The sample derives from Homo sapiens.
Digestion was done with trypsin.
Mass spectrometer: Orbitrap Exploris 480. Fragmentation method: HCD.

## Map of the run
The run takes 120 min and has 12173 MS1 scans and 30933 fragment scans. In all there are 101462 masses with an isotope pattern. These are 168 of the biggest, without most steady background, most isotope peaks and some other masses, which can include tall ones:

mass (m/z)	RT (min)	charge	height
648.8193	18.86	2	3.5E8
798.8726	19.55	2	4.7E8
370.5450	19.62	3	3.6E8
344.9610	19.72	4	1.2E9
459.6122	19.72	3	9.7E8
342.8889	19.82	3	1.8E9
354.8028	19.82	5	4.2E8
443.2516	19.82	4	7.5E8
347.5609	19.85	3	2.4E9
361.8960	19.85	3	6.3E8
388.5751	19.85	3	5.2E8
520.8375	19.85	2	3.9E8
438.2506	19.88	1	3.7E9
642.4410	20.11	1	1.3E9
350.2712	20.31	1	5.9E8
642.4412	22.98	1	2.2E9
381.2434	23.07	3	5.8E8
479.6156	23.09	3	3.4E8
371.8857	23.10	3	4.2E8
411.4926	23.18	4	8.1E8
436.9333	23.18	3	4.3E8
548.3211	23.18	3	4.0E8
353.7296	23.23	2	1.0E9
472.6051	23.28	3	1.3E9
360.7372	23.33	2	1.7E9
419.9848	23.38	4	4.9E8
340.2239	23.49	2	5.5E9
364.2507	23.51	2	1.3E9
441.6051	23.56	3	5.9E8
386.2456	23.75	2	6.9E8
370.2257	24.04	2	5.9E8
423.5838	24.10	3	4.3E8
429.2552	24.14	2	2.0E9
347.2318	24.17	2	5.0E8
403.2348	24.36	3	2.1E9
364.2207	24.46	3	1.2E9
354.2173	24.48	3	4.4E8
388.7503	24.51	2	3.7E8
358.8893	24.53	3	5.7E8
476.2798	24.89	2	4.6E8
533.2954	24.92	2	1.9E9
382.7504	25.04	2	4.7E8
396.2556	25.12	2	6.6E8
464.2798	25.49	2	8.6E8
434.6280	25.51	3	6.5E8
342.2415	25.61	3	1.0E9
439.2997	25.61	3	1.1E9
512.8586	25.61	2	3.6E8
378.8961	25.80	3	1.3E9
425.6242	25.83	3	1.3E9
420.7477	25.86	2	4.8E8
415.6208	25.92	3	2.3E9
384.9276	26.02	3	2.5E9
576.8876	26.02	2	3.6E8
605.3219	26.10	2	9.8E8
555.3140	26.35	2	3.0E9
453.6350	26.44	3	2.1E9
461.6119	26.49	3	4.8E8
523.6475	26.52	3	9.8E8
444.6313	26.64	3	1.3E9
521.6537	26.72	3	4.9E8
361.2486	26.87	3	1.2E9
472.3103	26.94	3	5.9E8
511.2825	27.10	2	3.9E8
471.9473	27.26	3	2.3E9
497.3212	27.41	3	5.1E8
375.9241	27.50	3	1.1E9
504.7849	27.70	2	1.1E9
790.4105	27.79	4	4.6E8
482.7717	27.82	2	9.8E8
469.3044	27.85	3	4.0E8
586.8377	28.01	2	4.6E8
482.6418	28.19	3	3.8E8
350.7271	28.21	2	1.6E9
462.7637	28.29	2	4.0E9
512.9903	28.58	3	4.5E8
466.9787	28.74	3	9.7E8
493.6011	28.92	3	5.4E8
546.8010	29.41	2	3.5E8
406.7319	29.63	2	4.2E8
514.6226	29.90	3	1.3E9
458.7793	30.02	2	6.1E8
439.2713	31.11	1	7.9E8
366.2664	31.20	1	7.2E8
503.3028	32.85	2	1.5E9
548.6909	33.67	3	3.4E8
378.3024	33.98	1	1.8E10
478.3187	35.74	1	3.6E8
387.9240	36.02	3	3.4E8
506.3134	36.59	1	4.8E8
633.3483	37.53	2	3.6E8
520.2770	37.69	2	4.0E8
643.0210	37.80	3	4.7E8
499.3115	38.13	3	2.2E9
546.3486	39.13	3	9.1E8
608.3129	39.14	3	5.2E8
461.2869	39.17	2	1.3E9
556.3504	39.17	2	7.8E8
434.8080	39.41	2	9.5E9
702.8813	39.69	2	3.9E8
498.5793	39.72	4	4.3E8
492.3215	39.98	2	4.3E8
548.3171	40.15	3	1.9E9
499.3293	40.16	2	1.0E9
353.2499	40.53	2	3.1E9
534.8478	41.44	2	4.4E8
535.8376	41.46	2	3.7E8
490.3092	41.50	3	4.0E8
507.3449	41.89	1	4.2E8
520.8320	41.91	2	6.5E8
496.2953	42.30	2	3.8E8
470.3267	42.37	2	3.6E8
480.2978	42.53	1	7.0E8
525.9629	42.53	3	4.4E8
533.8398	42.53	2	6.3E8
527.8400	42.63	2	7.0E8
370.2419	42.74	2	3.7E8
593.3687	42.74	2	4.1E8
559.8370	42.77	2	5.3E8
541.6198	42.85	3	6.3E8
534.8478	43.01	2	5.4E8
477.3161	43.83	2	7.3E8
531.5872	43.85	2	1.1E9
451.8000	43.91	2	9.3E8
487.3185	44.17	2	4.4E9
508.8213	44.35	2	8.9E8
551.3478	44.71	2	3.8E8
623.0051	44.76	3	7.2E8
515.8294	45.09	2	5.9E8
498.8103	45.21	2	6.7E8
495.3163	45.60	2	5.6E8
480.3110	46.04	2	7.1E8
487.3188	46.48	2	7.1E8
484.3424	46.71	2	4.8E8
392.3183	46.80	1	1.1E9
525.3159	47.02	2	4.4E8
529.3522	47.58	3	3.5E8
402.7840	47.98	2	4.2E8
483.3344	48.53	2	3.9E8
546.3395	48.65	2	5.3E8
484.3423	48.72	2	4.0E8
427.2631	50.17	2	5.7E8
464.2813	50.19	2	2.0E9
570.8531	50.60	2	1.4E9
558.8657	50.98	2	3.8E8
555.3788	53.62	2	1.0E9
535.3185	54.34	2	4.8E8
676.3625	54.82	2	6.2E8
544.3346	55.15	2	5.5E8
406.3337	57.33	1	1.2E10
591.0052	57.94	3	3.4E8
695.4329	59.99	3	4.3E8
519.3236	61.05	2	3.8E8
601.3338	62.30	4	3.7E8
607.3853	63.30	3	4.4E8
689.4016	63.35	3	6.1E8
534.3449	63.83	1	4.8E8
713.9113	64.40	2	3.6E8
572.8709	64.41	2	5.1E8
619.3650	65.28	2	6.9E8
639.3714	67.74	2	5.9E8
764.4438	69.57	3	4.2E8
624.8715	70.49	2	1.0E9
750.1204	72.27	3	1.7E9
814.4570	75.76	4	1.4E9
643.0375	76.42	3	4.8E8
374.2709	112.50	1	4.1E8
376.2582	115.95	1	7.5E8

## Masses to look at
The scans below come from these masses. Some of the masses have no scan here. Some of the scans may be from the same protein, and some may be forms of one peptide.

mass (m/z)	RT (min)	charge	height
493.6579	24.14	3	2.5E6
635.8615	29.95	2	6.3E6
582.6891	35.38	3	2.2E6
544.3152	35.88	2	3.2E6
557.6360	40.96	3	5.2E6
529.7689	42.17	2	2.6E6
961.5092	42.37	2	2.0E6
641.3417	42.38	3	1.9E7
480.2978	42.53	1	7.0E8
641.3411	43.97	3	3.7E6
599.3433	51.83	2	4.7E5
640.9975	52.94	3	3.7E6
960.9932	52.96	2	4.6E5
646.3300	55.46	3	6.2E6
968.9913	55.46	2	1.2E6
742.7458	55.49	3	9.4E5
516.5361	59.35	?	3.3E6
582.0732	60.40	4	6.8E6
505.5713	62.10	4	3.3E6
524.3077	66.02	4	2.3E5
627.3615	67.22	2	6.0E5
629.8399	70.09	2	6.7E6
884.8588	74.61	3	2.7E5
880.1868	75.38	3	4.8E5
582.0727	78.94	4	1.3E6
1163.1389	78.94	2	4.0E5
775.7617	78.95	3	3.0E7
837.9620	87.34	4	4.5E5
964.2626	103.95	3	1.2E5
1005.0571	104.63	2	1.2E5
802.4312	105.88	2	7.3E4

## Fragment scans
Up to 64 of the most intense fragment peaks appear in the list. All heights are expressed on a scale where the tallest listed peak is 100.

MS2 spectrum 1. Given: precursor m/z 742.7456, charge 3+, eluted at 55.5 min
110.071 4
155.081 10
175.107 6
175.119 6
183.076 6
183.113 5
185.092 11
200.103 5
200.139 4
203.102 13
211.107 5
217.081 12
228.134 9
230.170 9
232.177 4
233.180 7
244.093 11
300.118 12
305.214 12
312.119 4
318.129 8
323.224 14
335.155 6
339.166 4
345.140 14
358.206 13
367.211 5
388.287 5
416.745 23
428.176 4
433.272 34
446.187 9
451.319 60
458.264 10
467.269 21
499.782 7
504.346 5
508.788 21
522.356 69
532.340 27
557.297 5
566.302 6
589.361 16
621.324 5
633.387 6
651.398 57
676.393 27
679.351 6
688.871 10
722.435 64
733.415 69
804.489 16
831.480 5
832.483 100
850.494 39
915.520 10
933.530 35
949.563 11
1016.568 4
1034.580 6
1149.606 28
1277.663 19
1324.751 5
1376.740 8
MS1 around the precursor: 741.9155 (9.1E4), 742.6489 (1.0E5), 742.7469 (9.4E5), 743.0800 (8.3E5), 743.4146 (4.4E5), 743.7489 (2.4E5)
Ions assigned: 451.319 (y1) | 522.356 (y2) | 651.398 (y3) | 722.435 (y4) | 850.494 (y5) | 949.563 (y6) | 433.272 (b1) | 532.340 (b2) | 589.361 (b3) | 676.393 (b4) | 733.415 (b5) | 832.483 (b6) | 933.530 (b7) | 1034.580 (b8) | 1149.606 (b9) | 1277.663 (b10) | 1376.740 (b11) | 633.387 (y3-H2O) | 416.745 (y5-H2O²⁺) | 688.871 (y10-H2O²⁺) | 915.520 (b7-H2O) | 1016.568 (b8-H2O) | 504.346 (a2) | 804.489 (a6) | 175.107 (internal TT-CO) | 185.092 (internal TT-H2O) | 200.103 (internal QA) | 200.139 (internal QV-CO) | 203.102 (internal TT) | 217.081 (internal TD) | 228.134 (internal QV) | 244.093 (internal DQ) | 300.118 (internal TTD-H2O) | 318.129 (internal TTD) | 345.140 (internal TDQ) | 446.187 (internal TTDQ) | 305.214 (intact tag)
Suggested sequence: [TMTpro]-QVGSGVTTDQVQAEAK[TMTpro]
Confidence: confident
From: Immunoglobulin heavy constant mu (IGHM, P01871) (or a close relative)

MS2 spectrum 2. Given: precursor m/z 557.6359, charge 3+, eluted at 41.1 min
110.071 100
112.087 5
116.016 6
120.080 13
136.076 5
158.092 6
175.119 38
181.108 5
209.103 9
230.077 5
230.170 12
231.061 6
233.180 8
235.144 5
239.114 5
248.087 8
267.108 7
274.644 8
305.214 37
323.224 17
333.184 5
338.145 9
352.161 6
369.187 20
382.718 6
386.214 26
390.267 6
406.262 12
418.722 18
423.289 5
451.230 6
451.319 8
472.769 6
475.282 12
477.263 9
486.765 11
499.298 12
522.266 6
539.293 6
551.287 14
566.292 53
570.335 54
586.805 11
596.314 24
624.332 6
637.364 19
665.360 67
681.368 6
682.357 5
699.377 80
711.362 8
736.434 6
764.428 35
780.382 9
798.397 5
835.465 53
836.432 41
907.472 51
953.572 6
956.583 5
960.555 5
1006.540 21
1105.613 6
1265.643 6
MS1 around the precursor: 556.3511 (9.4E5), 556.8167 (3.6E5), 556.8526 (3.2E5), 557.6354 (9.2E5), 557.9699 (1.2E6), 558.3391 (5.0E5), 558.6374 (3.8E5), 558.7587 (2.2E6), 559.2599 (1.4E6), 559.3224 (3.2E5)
Ions assigned: 175.119 (y1) | 386.214 (y3) | 499.298 (y4) | 570.335 (y5) | 699.377 (y6) | 836.432 (y7) | 418.722 (y7²⁺) | 907.472 (y8) | 1006.540 (y9) | 1105.613 (y10) | 1265.643 (y11) | 406.262 (b1) | 566.292 (b2) | 665.360 (b3) | 764.428 (b4) | 835.465 (b5) | 486.765 (b6²⁺) | 551.287 (b7²⁺) | 586.805 (b8²⁺) | 158.092 (y1-NH3) | 369.187 (y3-NH3) | 681.368 (y6-H2O) | 682.357 (y6-NH3) | 637.364 (a3) | 736.434 (a4) | 181.108 (internal AH-CO) | 209.103 (internal AH) | 239.114 (internal HE-CO) | 267.108 (internal HE) | 338.145 (internal AHE) | 451.230 (internal HEAL) | 110.071 (H immonium) | 112.087 (R-NH3 immonium) | 305.214 (intact tag)
Suggested sequence: [TMTpro]-TC[Carbamidomethyl]VVAHEALPNR
Confidence: confident
From: Immunoglobulin heavy constant mu (IGHM, P01871) (or a close relative)

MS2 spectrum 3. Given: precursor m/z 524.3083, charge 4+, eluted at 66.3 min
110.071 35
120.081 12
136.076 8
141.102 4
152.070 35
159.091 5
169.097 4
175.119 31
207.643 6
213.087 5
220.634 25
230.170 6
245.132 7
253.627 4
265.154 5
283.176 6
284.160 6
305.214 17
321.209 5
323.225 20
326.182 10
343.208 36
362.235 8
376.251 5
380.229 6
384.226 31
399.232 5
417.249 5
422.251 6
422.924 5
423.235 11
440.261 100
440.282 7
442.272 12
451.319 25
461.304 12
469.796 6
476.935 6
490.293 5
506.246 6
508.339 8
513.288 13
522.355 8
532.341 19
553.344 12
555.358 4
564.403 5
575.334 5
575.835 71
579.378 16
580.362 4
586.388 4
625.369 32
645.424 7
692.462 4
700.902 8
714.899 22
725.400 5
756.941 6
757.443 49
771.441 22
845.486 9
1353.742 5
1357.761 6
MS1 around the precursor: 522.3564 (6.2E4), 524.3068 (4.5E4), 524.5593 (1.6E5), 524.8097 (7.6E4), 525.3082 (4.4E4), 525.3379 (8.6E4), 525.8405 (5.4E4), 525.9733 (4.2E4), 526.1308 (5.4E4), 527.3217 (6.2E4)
Ions assigned: no ion series assigned
Suggested sequence: no peptide assigned

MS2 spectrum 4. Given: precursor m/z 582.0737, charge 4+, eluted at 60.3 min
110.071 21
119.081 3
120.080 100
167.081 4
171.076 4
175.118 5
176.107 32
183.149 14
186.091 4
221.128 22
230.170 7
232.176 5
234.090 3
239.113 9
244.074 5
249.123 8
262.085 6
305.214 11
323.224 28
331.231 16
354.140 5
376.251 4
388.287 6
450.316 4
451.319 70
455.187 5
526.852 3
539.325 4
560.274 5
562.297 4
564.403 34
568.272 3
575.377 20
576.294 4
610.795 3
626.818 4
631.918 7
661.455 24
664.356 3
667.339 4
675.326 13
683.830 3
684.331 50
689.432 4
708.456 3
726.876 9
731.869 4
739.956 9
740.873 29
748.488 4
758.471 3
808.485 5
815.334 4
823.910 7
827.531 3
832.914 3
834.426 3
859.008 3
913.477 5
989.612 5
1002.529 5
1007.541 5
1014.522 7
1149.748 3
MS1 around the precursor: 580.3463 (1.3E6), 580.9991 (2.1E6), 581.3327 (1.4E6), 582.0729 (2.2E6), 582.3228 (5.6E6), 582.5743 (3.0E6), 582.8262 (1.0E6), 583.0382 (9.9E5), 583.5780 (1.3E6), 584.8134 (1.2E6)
Ions assigned: 451.319 (y1) | 564.403 (y2) | 661.455 (y3) | 331.231 (y3²⁺) | 748.488 (y4) | 913.477 (b5) | 1014.522 (b6) | 576.294 (b7²⁺) | 626.818 (b8²⁺) | 684.331 (b9²⁺) | 740.873 (b10²⁺) | 832.914 (b12²⁺) | 827.531 (y5-H2O) | 675.326 (b9-H2O²⁺) | 731.869 (b10-H2O²⁺) | 823.910 (b12-H2O²⁺) | 234.090 (internal TC[Carbamidomethyl]-CO) | 239.113 (internal TH) | 244.074 (internal TC[Carbamidomethyl]-H2O) | 262.085 (internal TC[Carbamidomethyl]) | 354.140 (internal HTD) | 455.187 (internal THTD) | 110.071 (H immonium) | 120.080 (F immonium) | 305.214 (intact tag)
Suggested sequence: [TMTpro]-FTC[Carbamidomethyl]TVTHTDLPSPLK[TMTpro]
Confidence: confident
From: Immunoglobulin heavy constant mu (IGHM, P01871) (or a close relative)

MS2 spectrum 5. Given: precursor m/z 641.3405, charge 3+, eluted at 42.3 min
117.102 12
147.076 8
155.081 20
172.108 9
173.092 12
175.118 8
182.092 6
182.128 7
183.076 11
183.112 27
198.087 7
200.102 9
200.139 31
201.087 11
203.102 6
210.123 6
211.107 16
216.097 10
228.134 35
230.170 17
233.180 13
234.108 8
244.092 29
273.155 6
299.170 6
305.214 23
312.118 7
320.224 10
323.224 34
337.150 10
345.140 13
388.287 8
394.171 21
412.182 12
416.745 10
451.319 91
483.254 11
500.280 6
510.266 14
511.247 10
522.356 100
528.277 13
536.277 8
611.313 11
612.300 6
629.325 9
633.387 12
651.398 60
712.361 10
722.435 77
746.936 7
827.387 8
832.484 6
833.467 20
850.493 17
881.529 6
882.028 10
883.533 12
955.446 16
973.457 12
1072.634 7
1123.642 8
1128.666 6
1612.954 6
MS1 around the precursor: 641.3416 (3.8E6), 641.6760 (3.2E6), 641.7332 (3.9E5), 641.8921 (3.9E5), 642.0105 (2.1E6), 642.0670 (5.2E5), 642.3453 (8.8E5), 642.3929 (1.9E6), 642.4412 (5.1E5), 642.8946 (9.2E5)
Against scan 1, this peptide measures about 304.22 Da lighter. The peaks in common include that scan's y1, y2, y3, y4 and y5. Shifted by that mass: scan 1's b6 to 528.277, b7 to 629.325, b10 to 973.457.
Ions assigned: 451.319 (y1) | 522.356 (y2) | 651.398 (y3) | 722.435 (y4) | 850.493 (y5) | 228.134 (b2) | 528.277 (b6) | 629.325 (b7) | 973.457 (b10) | 633.387 (y3-H2O) | 832.484 (y5-H2O) | 833.467 (y5-NH3) | 416.745 (y5-H2O²⁺) | 210.123 (b2-H2O) | 211.107 (b2-NH3) | 412.182 (b5-NH3) | 510.266 (b6-H2O) | 511.247 (b6-NH3) | 611.313 (b7-H2O) | 612.300 (b7-NH3) | 712.361 (b8-H2O) | 827.387 (b9-H2O) | 955.446 (b10-H2O) | 200.139 (a2) | 500.280 (a6) | 172.108 (internal QA-CO) | 173.092 (internal AE-CO) | 183.076 (internal AE-H2O) | 200.102 (internal QA) | 201.087 (internal AE) | 203.102 (internal TT) | 216.097 (internal DQ-CO) | 244.092 (internal DQ) | 299.170 (internal VQA) | 345.140 (internal TDQ) | 305.214 (intact tag)
Suggested sequence: QVGSGVTTDQVQAEAK[TMTpro]
Confidence: confident
From: Immunoglobulin heavy constant mu (IGHM, P01871) (or a close relative)

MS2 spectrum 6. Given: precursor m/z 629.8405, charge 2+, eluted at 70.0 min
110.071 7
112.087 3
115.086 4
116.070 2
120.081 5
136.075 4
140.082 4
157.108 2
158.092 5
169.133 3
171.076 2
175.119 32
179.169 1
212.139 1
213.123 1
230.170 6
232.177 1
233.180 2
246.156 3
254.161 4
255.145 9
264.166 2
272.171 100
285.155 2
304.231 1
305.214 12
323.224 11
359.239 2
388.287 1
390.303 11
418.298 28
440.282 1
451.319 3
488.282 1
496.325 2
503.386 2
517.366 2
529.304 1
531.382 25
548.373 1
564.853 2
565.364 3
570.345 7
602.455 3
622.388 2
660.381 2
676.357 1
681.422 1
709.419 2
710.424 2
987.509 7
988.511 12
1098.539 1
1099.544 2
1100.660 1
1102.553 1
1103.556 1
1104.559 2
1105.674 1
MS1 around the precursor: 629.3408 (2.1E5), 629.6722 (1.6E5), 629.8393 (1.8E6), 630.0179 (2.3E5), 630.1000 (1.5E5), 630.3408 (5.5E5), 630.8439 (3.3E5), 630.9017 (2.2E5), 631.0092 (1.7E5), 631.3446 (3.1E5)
Ions assigned: 175.119 (y1) | 272.171 (y2) | 418.298 (b1) | 565.364 (b2) | 622.388 (b3) | 709.419 (b4) | 987.509 (b6) | 157.108 (y1-H2O) | 158.092 (y1-NH3) | 254.161 (y2-H2O) | 255.145 (y2-NH3) | 390.303 (a1) | 681.422 (a4) | 112.087 (R-NH3 immonium) | 120.081 (F immonium) | 136.075 (Y immonium) | 305.214 (intact tag)
Suggested sequence: [TMTpro]-IFGSYDPR
Confidence: confident
From: Cathepsin G (CTSG, P08311)

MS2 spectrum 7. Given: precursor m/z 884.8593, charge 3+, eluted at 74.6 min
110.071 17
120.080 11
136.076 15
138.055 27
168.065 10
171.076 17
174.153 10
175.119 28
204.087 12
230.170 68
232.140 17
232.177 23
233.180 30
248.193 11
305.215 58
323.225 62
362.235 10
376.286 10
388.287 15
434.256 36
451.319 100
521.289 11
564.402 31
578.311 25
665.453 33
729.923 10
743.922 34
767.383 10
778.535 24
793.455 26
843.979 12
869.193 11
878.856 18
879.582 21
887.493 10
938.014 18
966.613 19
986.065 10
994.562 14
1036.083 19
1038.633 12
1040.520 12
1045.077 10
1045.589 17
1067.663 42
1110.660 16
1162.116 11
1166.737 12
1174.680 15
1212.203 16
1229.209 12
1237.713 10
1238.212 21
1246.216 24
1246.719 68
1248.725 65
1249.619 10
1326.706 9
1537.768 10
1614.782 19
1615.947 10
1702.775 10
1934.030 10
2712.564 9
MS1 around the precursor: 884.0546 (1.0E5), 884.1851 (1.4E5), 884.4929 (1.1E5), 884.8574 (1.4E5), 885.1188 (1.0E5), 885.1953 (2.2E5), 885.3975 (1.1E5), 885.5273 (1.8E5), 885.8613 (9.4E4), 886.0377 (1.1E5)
Ions assigned: no ion series assigned
Suggested sequence: none found

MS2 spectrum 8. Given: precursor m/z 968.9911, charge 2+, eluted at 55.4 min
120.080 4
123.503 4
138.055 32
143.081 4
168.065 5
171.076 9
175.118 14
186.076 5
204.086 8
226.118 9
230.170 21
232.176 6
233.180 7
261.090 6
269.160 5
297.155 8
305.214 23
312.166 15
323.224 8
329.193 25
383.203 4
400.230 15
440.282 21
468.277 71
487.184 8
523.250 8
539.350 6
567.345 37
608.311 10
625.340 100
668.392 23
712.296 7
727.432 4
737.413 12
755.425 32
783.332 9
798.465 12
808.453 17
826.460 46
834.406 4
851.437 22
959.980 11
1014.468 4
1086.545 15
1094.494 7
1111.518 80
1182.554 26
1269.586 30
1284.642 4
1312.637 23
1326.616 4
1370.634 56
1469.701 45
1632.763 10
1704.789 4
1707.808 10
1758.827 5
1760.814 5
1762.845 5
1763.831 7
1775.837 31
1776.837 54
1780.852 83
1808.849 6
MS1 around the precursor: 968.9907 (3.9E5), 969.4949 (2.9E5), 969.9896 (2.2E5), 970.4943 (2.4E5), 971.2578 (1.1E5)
Ions assigned: 175.118 (y1) | 329.193 (y3) | 400.230 (y4) | 625.340 (y6) | 851.437 (y8) | 1014.468 (y9) | 1111.518 (y10) | 1182.554 (y11) | 1269.586 (y12) | 1370.634 (y13) | 1469.701 (y14) | 468.277 (b1) | 567.345 (b2) | 668.392 (b3) | 755.425 (b4) | 826.460 (b5) | 1086.545 (b7) | 1312.637 (b9) | 1762.845 (b14) | 312.166 (y3-NH3) | 383.203 (y4-NH3) | 608.311 (y6-NH3) | 834.406 (y8-NH3) | 1094.494 (y10-NH3) | 737.413 (b4-H2O) | 808.453 (b5-H2O) | 440.282 (a1) | 539.350 (a2) | 727.432 (a4) | 798.465 (a5) | 1284.642 (a9) | 959.980 (prec-H2O²⁺) | 226.118 (internal PQ) | 261.090 (internal PM[Dioxidation]) | 297.155 (internal PQA) | 487.184 (internal PM[Dioxidation]PE) | 523.250 (internal PEPQA) | 712.296 (internal PM[Dioxidation]PEPQ) | 305.214 (intact tag)
Suggested sequence: [TMTpro]-YVTSAPM[Dioxidation]PEPQAPGR
Confidence: fairly confident
From: Immunoglobulin heavy constant mu (IGHM, P01871) (or a close relative)

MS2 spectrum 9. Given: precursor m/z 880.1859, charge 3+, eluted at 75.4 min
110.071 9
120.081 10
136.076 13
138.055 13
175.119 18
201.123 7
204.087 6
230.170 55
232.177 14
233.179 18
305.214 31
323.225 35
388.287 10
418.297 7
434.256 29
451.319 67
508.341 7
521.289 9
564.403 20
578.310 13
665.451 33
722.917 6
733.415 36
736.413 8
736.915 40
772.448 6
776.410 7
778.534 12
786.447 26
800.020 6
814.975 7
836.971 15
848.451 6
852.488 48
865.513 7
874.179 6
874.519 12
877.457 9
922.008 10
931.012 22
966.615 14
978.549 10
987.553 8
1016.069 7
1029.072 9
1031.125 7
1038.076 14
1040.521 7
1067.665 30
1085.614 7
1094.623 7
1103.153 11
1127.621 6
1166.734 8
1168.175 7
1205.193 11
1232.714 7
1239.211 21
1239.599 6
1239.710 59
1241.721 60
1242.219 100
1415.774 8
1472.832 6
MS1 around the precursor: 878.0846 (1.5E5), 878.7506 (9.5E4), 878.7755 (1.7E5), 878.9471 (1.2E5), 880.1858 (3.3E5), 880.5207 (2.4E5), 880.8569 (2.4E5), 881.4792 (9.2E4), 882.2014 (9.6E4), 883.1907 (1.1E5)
Ions assigned: 451.319 (y1) | 564.403 (y2) | 665.451 (y3) | 778.534 (y4) | 966.615 (y6) | 1067.665 (y7) | 1166.734 (y8) | 800.020 (y9²⁺) | 1031.125 (y13²⁺) | 1103.153 (y15²⁺) | 434.256 (b1) | 521.289 (b2) | 578.310 (b3) | 776.410 (b5) | 877.457 (b6) | 1040.521 (b7) | 1472.832 (b8) | 736.915 (b8²⁺) | 786.447 (b9²⁺) | 836.971 (b10²⁺) | 931.012 (b12²⁺) | 987.553 (b13²⁺) | 1038.076 (b14²⁺) | 1094.623 (b15²⁺) | 922.008 (b12-H2O²⁺) | 978.549 (b13-H2O²⁺) | 1029.072 (b14-H2O²⁺) | 1085.614 (b15-H2O²⁺) | 874.179 (prec-H2O³⁺) | 874.519 (prec-NH3³⁺) | 201.123 (internal VT) | 136.076 (Y immonium) | 305.214 (intact tag)
Suggested sequence: [TMTpro]-ESGPTTYK[TMTpro]VTSTLTIK[TMTpro]
Confidence: confident
From: Immunoglobulin heavy constant mu (IGHM, P01871) (or a close relative)

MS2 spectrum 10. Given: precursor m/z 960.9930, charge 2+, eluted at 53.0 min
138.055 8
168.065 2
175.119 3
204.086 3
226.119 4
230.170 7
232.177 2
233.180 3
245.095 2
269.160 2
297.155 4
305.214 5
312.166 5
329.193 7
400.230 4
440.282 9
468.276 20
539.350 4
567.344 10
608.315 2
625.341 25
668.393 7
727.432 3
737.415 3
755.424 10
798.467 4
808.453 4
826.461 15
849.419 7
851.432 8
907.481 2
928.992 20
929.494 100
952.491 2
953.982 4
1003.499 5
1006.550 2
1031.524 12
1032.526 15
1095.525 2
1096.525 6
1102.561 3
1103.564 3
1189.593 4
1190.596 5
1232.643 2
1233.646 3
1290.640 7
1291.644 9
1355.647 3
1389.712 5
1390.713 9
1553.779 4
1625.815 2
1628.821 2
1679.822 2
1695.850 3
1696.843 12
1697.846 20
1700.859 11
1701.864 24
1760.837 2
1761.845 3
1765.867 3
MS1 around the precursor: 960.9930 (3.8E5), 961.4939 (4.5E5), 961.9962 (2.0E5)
Relative to scan 8, the neutral mass is about 16.00 Da lighter. Recurring here: that scan's b3, b4, b5, y1, y3, y4, y6 and y8. Shifted by that mass: that scan's y10 to 1095.525.
Ions assigned: 175.119 (y1) | 329.193 (y3) | 400.230 (y4) | 625.341 (y6) | 851.432 (y8) | 1095.525 (y10) | 468.276 (b1) | 567.344 (b2) | 668.393 (b3) | 755.424 (b4) | 826.461 (b5) | 312.166 (y3-NH3) | 608.315 (y6-NH3) | 1031.524 (y10-CH4SO) | 1102.561 (y11-CH4SO) | 1189.593 (y12-CH4SO) | 1290.640 (y13-CH4SO) | 1389.712 (y14-CH4SO) | 737.415 (b4-H2O) | 808.453 (b5-H2O) | 1006.550 (b7-CH4SO) | 1232.643 (b9-CH4SO) | 440.282 (a1) | 539.350 (a2) | 727.432 (a4) | 798.467 (a5) | 928.992 (prec-CH4SO²⁺) | 226.119 (internal APG) | 297.155 (internal PQA) | 305.214 (intact tag) | 1032.526 (y10-CH4SO isotope) | 1103.564 (y11-CH4SO isotope) | 1190.596 (y12-CH4SO isotope) | 1233.646 (b9-CH4SO isotope) | 1291.644 (y13-CH4SO isotope)
Suggested sequence: [TMTpro]-YVTSAPM[Oxidation]PEPQAPGR
Confidence: confident
From: Immunoglobulin heavy constant mu (IGHM, P01871) (or a close relative)

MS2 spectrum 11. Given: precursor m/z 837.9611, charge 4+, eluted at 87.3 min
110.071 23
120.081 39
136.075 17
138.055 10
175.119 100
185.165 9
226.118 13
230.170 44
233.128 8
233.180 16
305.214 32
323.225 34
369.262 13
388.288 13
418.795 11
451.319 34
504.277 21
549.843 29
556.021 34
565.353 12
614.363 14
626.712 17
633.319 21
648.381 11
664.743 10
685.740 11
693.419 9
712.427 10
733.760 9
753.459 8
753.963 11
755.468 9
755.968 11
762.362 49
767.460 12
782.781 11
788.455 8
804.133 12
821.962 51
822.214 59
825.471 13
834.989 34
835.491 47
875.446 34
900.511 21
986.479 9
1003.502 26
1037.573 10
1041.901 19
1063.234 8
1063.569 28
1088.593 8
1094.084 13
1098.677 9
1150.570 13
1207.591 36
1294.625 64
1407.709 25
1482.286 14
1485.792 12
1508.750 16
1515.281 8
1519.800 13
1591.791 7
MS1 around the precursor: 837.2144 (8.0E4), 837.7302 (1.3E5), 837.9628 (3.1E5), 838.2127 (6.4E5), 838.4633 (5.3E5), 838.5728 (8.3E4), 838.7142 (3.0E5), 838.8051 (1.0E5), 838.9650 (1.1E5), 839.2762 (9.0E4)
Ions assigned: 175.119 (y1) | 504.277 (y4) | 633.319 (y5) | 762.362 (y6) | 875.446 (y7) | 1003.502 (y8) | 1150.570 (y9) | 1207.591 (y10) | 1294.625 (y11) | 1407.709 (y12) | 1508.750 (y13) | 369.262 (b1²⁺) | 418.795 (b2²⁺) | 1098.677 (b4) | 549.843 (b4²⁺) | 565.353 (b6³⁺) | 614.363 (b7³⁺) | 685.740 (b9³⁺) | 733.760 (b11³⁺) | 782.781 (b12³⁺) | 825.471 (b13³⁺) | 986.479 (y8-NH3) | 1591.791 (y14-CH4SO) | 821.962 (prec-CH4SO⁴⁺) | 120.081 (F immonium) | 136.075 (Y immonium) | 305.214 (intact tag) | 822.214 (prec-CH4SO⁴⁺ isotope)
Suggested sequence: [TMTpro]-K[TMTpro]VFDK[TMTpro]YM[Oxidation]TISGFQIEETIDR
Confidence: confident
From: Annexin A5 (ANXA5, P08758)

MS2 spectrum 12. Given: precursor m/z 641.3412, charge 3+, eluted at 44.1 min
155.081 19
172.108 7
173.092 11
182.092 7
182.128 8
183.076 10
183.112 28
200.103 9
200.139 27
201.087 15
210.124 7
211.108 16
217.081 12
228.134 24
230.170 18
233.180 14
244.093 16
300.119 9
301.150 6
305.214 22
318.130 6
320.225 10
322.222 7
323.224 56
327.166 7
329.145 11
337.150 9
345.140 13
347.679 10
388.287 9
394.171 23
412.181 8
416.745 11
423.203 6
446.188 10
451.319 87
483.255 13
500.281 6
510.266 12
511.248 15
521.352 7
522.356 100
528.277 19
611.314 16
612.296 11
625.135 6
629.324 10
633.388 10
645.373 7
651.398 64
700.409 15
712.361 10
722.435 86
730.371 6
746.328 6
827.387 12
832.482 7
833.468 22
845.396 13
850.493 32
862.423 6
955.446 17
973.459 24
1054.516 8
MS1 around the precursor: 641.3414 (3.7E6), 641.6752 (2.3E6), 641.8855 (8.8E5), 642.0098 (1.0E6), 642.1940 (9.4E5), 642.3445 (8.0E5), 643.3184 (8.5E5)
The same precursor as scan 5, but 2 min later. The peaks in common include scan 5's b6, b7, b10, y1, y2, y3, y4 and y5.
Ions assigned: 451.319 (y1) | 522.356 (y2) | 651.398 (y3) | 722.435 (y4) | 850.493 (y5) | 228.134 (b2) | 528.277 (b6) | 629.324 (b7) | 730.371 (b8) | 845.396 (b9) | 973.459 (b10) | 633.388 (y3-H2O) | 832.482 (y5-H2O) | 833.468 (y5-NH3) | 416.745 (y5-H2O²⁺) | 210.124 (b2-H2O) | 211.108 (b2-NH3) | 412.181 (b5-NH3) | 510.266 (b6-H2O) | 511.248 (b6-NH3) | 611.314 (b7-H2O) | 612.296 (b7-NH3) | 712.361 (b8-H2O) | 827.387 (b9-H2O) | 955.446 (b10-H2O) | 1054.516 (b11-H2O) | 200.139 (a2) | 500.281 (a6) | 172.108 (internal QA-CO) | 173.092 (internal AE-CO) | 183.076 (internal AE-H2O) | 200.103 (internal QA) | 201.087 (internal AE) | 217.081 (internal TD) | 244.093 (internal DQ) | 300.119 (internal TTD-H2O) | 301.150 (internal VGSG) | 318.130 (internal TTD) | 329.145 (internal QAE) | 345.140 (internal TDQ) | 446.188 (internal TTDQ) | 305.214 (intact tag)
Suggested sequence: QVGSGVTTDQVQAEAK[TMTpro]
Confidence: confident
From: Immunoglobulin heavy constant mu (IGHM, P01871) (or a close relative)

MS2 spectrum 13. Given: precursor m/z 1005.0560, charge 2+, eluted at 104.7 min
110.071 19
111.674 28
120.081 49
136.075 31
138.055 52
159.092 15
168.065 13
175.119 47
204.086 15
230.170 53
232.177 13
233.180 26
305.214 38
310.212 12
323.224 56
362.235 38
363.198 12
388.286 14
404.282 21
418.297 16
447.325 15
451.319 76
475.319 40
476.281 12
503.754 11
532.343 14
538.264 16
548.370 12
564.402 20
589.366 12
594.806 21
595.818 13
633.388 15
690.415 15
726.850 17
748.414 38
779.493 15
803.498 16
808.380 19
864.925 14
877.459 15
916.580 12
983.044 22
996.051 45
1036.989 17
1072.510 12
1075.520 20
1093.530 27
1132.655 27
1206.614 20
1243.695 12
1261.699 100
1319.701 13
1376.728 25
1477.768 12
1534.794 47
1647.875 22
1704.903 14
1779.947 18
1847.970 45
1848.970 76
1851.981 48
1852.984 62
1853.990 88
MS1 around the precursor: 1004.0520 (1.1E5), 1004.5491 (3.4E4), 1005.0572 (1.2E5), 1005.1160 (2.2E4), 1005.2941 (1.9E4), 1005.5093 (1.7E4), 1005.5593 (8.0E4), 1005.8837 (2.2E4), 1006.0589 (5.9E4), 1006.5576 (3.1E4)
Ions assigned: 175.119 (y1) | 363.198 (y3) | 476.281 (y4) | 589.366 (y5) | 690.415 (y6) | 803.498 (y7) | 916.580 (y8) | 1132.655 (y10) | 1261.699 (y11) | 1376.728 (y12) | 1477.768 (y13) | 1534.794 (y14) | 1647.875 (y15) | 362.235 (b1) | 475.319 (b2) | 532.343 (b3) | 633.388 (b4) | 748.414 (b5) | 877.459 (b6) | 1093.530 (b8) | 1206.614 (b9) | 1319.701 (b10) | 1243.695 (y11-H2O) | 1075.520 (b8-H2O) | 447.325 (a2) | 996.051 (prec-H2O²⁺) | 305.214 (intact tag)
Suggested sequence: [TMTpro]-GLGTDEESILTLLTSR
Confidence: confident
From: Annexin A5 (ANXA5, P08758)

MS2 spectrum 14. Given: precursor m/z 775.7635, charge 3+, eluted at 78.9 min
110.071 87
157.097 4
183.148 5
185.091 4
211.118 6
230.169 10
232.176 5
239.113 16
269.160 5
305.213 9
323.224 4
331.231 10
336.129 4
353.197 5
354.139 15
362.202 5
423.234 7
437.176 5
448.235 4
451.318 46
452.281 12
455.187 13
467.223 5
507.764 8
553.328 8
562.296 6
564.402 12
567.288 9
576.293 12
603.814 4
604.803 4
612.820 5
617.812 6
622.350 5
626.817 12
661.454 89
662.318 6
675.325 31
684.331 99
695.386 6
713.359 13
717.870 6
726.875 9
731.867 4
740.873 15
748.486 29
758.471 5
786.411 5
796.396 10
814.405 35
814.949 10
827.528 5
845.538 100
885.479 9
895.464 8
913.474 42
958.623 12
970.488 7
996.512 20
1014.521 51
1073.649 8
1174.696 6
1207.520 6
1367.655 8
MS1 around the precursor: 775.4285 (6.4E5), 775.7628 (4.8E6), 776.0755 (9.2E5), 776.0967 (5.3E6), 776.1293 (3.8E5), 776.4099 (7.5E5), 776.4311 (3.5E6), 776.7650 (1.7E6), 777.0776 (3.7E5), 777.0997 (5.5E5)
Same neutral mass as scan 4, in a different charge state, but 19 min later. The peaks in common include that scan's b8²⁺, b9²⁺, b10²⁺, y1, y2, y3, y3²⁺ and y4.
Ions assigned: 451.318 (y1) | 564.402 (y2) | 661.454 (y3) | 331.231 (y3²⁺) | 748.486 (y4) | 845.538 (y5) | 958.623 (y6) | 1073.649 (y7) | 1174.696 (y8) | 452.281 (b1) | 553.328 (b2) | 713.359 (b3) | 814.405 (b4) | 913.474 (b5) | 1014.521 (b6) | 576.293 (b7²⁺) | 626.817 (b8²⁺) | 1367.655 (b9) | 684.331 (b9²⁺) | 740.873 (b10²⁺) | 827.528 (y5-H2O) | 796.396 (b4-H2O) | 895.464 (b5-H2O) | 996.512 (b6-H2O) | 567.288 (b7-H2O²⁺) | 617.812 (b8-H2O²⁺) | 675.325 (b9-H2O²⁺) | 731.867 (b10-H2O²⁺) | 786.411 (a4) | 885.479 (a5) | 157.097 (internal PS-CO) | 185.091 (internal PS) | 211.118 (internal TH-CO) | 239.113 (internal TH) | 336.129 (internal HTD-H2O) | 354.139 (internal HTD) | 455.187 (internal THTD) | 467.223 (internal HTDL) | 110.071 (H immonium) | 305.213 (intact tag)
Suggested sequence: [TMTpro]-FTC[Carbamidomethyl]TVTHTDLPSPLK[TMTpro]
Confidence: confident
From: Immunoglobulin heavy constant mu (IGHM, P01871) (or a close relative)

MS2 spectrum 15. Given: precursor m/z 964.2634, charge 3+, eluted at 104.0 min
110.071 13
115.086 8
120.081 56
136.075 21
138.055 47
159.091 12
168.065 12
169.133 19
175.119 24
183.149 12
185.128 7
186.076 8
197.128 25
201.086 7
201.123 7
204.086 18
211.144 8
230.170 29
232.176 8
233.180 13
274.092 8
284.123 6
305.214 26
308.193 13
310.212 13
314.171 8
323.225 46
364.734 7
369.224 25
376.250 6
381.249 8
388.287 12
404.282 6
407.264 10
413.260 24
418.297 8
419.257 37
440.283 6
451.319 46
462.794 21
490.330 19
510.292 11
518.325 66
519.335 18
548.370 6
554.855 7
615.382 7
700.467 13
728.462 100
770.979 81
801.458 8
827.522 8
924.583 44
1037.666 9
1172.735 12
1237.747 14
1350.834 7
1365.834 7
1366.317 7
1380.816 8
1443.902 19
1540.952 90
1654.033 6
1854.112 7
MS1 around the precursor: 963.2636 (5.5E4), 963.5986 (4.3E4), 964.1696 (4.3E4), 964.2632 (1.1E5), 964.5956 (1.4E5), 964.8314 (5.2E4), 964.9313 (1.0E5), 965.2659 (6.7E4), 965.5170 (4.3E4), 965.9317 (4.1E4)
Ions assigned: no ion series assigned
Suggested sequence: unknown

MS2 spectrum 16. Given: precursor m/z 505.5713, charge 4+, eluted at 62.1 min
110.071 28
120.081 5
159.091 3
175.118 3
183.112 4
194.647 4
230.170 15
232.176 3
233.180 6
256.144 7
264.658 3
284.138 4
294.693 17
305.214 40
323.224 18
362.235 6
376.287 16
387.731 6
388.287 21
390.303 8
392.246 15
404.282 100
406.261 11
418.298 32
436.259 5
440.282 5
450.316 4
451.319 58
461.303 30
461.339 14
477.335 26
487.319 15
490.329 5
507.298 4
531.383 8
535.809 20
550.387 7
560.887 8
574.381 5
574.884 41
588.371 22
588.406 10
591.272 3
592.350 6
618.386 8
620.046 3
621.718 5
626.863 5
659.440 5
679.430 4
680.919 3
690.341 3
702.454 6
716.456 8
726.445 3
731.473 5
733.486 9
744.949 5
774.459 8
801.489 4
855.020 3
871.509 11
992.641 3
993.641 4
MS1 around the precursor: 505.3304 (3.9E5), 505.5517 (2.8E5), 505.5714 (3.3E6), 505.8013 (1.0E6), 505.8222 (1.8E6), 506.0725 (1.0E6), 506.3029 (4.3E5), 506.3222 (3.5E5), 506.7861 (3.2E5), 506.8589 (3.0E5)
Ions assigned: 451.319 (y1) | 294.693 (y2²⁺) | 774.459 (y3) | 387.731 (y3²⁺) | 871.509 (y4) | 436.259 (y4²⁺) | 680.919 (y6²⁺) | 744.949 (y8²⁺) | 801.489 (y9²⁺) | 418.298 (b1) | 531.383 (b2) | 588.406 (b3) | 659.440 (b4) | 716.456 (b5) | 574.884 (b6²⁺) | 390.303 (a1) | 618.386 (internal GAGK[TMTpro]) | 110.071 (H immonium) | 159.091 (W immonium) | 305.214 (intact tag)
Suggested sequence: [TMTpro]-IIGAGK[TMTpro]PWHK[TMTpro]
Confidence: confident
From: Cysteine and glycine-rich protein 2 (CSRP2, Q16527)

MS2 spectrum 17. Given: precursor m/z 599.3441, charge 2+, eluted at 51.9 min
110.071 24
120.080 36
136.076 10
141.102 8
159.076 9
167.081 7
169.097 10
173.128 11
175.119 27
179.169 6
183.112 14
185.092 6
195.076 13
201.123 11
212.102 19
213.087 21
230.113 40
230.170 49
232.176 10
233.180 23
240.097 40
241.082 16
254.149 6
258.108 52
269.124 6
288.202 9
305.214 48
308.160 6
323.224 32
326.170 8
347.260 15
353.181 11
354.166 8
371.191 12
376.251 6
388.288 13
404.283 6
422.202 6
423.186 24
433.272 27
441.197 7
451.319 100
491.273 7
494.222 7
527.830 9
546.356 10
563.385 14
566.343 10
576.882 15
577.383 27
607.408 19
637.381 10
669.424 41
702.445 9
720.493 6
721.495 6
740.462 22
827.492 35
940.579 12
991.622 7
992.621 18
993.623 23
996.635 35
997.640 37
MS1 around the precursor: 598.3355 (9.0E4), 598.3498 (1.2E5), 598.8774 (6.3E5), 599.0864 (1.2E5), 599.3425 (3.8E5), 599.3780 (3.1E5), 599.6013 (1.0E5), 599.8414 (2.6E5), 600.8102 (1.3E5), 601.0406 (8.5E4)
Ions assigned: 451.319 (y1) | 669.424 (y3) | 740.462 (y4) | 827.492 (y5) | 940.579 (y6) | 258.108 (b2) | 371.191 (b3) | 240.097 (b2-H2O) | 241.082 (b2-NH3) | 353.181 (b3-H2O) | 354.166 (b3-NH3) | 441.197 (b4-NH3) | 230.113 (a2) | 120.080 (F immonium) | 305.214 (intact tag)
Suggested sequence: QEISAAFK[TMTpro]
Confidence: confident
From: Annexin A5 (ANXA5, P08758)

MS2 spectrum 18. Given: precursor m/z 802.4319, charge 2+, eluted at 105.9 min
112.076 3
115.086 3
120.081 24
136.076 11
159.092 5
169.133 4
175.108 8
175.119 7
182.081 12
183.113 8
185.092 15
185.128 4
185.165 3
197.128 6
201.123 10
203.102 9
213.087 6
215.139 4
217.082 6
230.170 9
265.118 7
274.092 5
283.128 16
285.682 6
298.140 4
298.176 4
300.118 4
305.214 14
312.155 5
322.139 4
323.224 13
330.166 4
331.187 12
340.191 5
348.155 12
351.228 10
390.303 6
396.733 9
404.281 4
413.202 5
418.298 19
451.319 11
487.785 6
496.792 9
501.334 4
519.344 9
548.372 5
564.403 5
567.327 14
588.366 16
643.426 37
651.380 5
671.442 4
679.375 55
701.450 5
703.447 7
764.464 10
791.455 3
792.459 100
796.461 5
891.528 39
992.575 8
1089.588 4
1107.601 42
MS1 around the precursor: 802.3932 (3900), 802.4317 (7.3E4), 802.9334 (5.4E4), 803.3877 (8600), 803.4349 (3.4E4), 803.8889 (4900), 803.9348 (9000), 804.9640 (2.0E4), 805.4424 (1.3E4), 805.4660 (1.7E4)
Ions assigned: 182.081 (y1) | 283.128 (y2) | 418.298 (b1) | 519.344 (b2) | 679.375 (b3) | 792.459 (b4) | 891.528 (b5) | 992.575 (b6) | 1107.601 (b7) | 265.118 (y2-H2O) | 501.334 (b2-H2O) | 1089.588 (b7-H2O) | 390.303 (a1) | 651.380 (a3) | 764.464 (a4) | 175.108 (internal TT-CO) | 183.113 (internal VT-H2O) | 185.092 (internal TT-H2O) | 197.128 (internal LT-H2O) | 201.123 (internal VT) | 203.102 (internal TT) | 215.139 (internal LT) | 217.082 (internal TD) | 312.155 (internal TDL-H2O) | 330.166 (internal TDL) | 136.076 (Y immonium) | 305.214 (intact tag)
Suggested sequence: [TMTpro]-LTC[Carbamidomethyl]LVTDLTTY
Confidence: confident
From: Immunoglobulin heavy constant mu (IGHM, P01871) (or a close relative)

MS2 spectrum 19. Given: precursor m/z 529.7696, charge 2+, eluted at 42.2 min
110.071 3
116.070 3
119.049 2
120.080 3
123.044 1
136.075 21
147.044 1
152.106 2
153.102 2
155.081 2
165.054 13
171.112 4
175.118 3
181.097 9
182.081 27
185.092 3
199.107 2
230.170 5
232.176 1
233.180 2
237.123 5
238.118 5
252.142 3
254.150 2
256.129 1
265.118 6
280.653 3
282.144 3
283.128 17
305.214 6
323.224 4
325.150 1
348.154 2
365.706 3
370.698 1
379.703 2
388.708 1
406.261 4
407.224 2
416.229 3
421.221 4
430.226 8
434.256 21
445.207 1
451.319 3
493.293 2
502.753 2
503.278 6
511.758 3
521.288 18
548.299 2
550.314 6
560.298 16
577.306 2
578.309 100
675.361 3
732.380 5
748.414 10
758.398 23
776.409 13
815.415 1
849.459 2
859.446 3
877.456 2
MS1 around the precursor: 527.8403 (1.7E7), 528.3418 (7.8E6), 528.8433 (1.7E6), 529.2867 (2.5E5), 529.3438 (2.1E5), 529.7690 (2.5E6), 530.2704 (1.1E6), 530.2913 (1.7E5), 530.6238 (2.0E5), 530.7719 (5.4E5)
Relative to scan 9, the neutral mass is about 1580.01 Da lighter. The peaks in common include that scan's b1, b2, b3, b5 and b6.
Ions assigned: 182.081 (y1) | 283.128 (y2) | 434.256 (b1) | 521.288 (b2) | 578.309 (b3) | 675.361 (b4) | 776.409 (b5) | 877.456 (b6) | 265.118 (y2-H2O) | 503.278 (b2-H2O) | 560.298 (b3-H2O) | 758.398 (b5-H2O) | 859.446 (b6-H2O) | 406.261 (a1) | 493.293 (a2) | 550.314 (a3) | 748.414 (a5) | 849.459 (a6) | 155.081 (internal GP) | 171.112 (internal PT-CO) | 181.097 (internal PT-H2O) | 199.107 (internal PT) | 238.118 (internal GPT-H2O) | 256.129 (internal GPT) | 136.075 (Y immonium) | 305.214 (intact tag)
Suggested sequence: [TMTpro]-ESGPTTY
Confidence: confident
From: Immunoglobulin heavy constant mu (IGHM, P01871) (or a close relative)

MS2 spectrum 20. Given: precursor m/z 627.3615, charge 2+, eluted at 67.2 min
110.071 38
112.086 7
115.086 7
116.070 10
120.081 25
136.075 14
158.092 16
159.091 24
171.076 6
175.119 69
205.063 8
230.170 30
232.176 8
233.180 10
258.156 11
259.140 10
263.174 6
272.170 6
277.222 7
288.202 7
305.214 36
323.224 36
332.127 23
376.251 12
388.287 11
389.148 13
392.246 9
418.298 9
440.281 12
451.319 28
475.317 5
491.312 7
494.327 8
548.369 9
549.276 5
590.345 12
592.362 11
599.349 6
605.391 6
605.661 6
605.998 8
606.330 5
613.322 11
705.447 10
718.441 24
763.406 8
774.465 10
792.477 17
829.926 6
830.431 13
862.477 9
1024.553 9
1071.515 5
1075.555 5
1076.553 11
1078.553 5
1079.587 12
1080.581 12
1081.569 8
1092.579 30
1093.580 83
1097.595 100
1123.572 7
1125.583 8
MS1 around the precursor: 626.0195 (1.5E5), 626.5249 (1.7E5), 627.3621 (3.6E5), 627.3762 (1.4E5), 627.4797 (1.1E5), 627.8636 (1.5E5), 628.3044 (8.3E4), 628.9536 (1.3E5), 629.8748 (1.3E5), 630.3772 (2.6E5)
Ions assigned: 175.119 (y1) | 549.276 (y4) | 763.406 (y6) | 862.477 (y7) | 392.246 (b1) | 491.312 (b2) | 592.362 (b3) | 705.447 (b4) | 792.477 (b5) | 158.092 (y1-NH3) | 258.156 (y2-H2O) | 259.140 (y2-NH3) | 774.465 (b5-H2O) | 112.086 (R-NH3 immonium) | 159.091 (W immonium) | 305.214 (intact tag)
Suggested sequence: [TMTpro]-SVTISWTR
Confidence: confident
From: Immunoglobulin heavy constant mu (IGHM, P01871) (or a close relative)

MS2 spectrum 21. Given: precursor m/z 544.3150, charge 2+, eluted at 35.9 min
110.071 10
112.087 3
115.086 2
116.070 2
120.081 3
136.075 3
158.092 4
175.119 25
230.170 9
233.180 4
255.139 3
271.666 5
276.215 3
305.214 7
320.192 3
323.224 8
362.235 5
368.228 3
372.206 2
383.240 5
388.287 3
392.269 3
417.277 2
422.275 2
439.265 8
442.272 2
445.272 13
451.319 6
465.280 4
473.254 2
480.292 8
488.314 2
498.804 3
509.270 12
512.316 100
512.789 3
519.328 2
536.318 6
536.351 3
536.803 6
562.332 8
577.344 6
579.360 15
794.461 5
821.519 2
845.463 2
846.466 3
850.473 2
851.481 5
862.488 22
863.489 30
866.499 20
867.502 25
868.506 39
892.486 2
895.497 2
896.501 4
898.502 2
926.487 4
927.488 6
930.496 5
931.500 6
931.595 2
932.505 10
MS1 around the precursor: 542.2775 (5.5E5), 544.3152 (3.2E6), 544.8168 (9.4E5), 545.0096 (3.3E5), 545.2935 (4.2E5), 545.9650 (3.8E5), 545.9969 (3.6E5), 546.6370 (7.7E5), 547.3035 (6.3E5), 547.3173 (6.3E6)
Ions assigned: 175.119 (y1) | 579.360 (y5) | 362.235 (b1) | 509.270 (b2) | 158.092 (y1-NH3) | 368.228 (y3-NH3) | 465.280 (y4-NH3) | 562.332 (y5-NH3) | 445.272 (b2-CH4SO) | 895.497 (b6-H2O) | 512.316 (prec-CH4SO²⁺) | 112.087 (R-NH3 immonium) | 305.214 (intact tag)
Suggested sequence: [TMTpro]-GM[Oxidation]PPPLR
Confidence: fairly confident
From: RNA-binding protein EWS (EWSR1, Q01844)

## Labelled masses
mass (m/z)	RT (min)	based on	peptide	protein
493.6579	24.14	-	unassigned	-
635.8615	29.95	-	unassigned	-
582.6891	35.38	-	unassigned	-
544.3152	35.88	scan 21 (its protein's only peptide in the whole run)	[TMTpro]-GM[Oxidation]PPPLR	EWSR1 (rests on one peptide)
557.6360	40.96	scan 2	[TMTpro]-TC[Carbamidomethyl]VVAHEALPNR	IGHM (or a close relative)
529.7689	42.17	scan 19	[TMTpro]-ESGPTTY	IGHM (or a close relative)
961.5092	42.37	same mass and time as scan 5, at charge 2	QVGSGVTTDQVQAEAK[TMTpro]	IGHM (or a close relative)
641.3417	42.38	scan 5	QVGSGVTTDQVQAEAK[TMTpro]	IGHM (or a close relative)
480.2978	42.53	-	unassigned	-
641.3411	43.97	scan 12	QVGSGVTTDQVQAEAK[TMTpro]	IGHM (or a close relative)
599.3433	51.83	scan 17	QEISAAFK[TMTpro]	ANXA5
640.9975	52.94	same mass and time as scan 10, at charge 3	[TMTpro]-YVTSAPM[Oxidation]PEPQAPGR	IGHM (or a close relative)
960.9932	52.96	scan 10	[TMTpro]-YVTSAPM[Oxidation]PEPQAPGR	IGHM (or a close relative)
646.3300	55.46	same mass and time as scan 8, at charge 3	[TMTpro]-YVTSAPM[Dioxidation]PEPQAPGR	IGHM (or a close relative)
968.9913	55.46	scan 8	[TMTpro]-YVTSAPM[Dioxidation]PEPQAPGR	IGHM (or a close relative)
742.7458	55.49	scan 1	[TMTpro]-QVGSGVTTDQVQAEAK[TMTpro]	IGHM (or a close relative)
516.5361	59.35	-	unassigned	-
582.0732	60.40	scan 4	[TMTpro]-FTC[Carbamidomethyl]TVTHTDLPSPLK[TMTpro]	IGHM (or a close relative)
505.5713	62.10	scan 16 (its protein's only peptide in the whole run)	[TMTpro]-IIGAGK[TMTpro]PWHK[TMTpro]	CSRP2 (rests on one peptide)
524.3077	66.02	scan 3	unassigned	-
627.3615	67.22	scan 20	[TMTpro]-SVTISWTR	IGHM (or a close relative)
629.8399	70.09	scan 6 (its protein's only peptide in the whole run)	[TMTpro]-IFGSYDPR	CTSG (rests on one peptide)
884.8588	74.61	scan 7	unassigned	-
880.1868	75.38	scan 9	[TMTpro]-ESGPTTYK[TMTpro]VTSTLTIK[TMTpro]	IGHM (or a close relative)
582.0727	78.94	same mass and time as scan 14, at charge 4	[TMTpro]-FTC[Carbamidomethyl]TVTHTDLPSPLK[TMTpro]	IGHM (or a close relative)
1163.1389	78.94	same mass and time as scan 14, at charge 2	[TMTpro]-FTC[Carbamidomethyl]TVTHTDLPSPLK[TMTpro]	IGHM (or a close relative)
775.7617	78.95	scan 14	[TMTpro]-FTC[Carbamidomethyl]TVTHTDLPSPLK[TMTpro]	IGHM (or a close relative)
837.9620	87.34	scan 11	[TMTpro]-K[TMTpro]VFDK[TMTpro]YM[Oxidation]TISGFQIEETIDR	ANXA5
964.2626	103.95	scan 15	unassigned	-
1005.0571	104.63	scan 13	[TMTpro]-GLGTDEESILTLLTSR	ANXA5
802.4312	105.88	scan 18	[TMTpro]-LTC[Carbamidomethyl]LVTDLTTY	IGHM (or a close relative)

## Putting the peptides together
- Scans 1, 2, 4, 5, 8, 9, 10, 12, 14, 18, 19 and 20: 8 peptides of Immunoglobulin heavy constant mu (IGHM, P01871). These scans cover residues 154-185, 242-252, 254-261, 301-315, 377-391 and 412-423 of its 474 residues. Each could also come from a close relative.
- Scans 11, 13 and 17: 3 peptides of Annexin A5 (ANXA5, P08758). These scans cover residues 30-45, 51-58 and 208-227 of its 320 residues.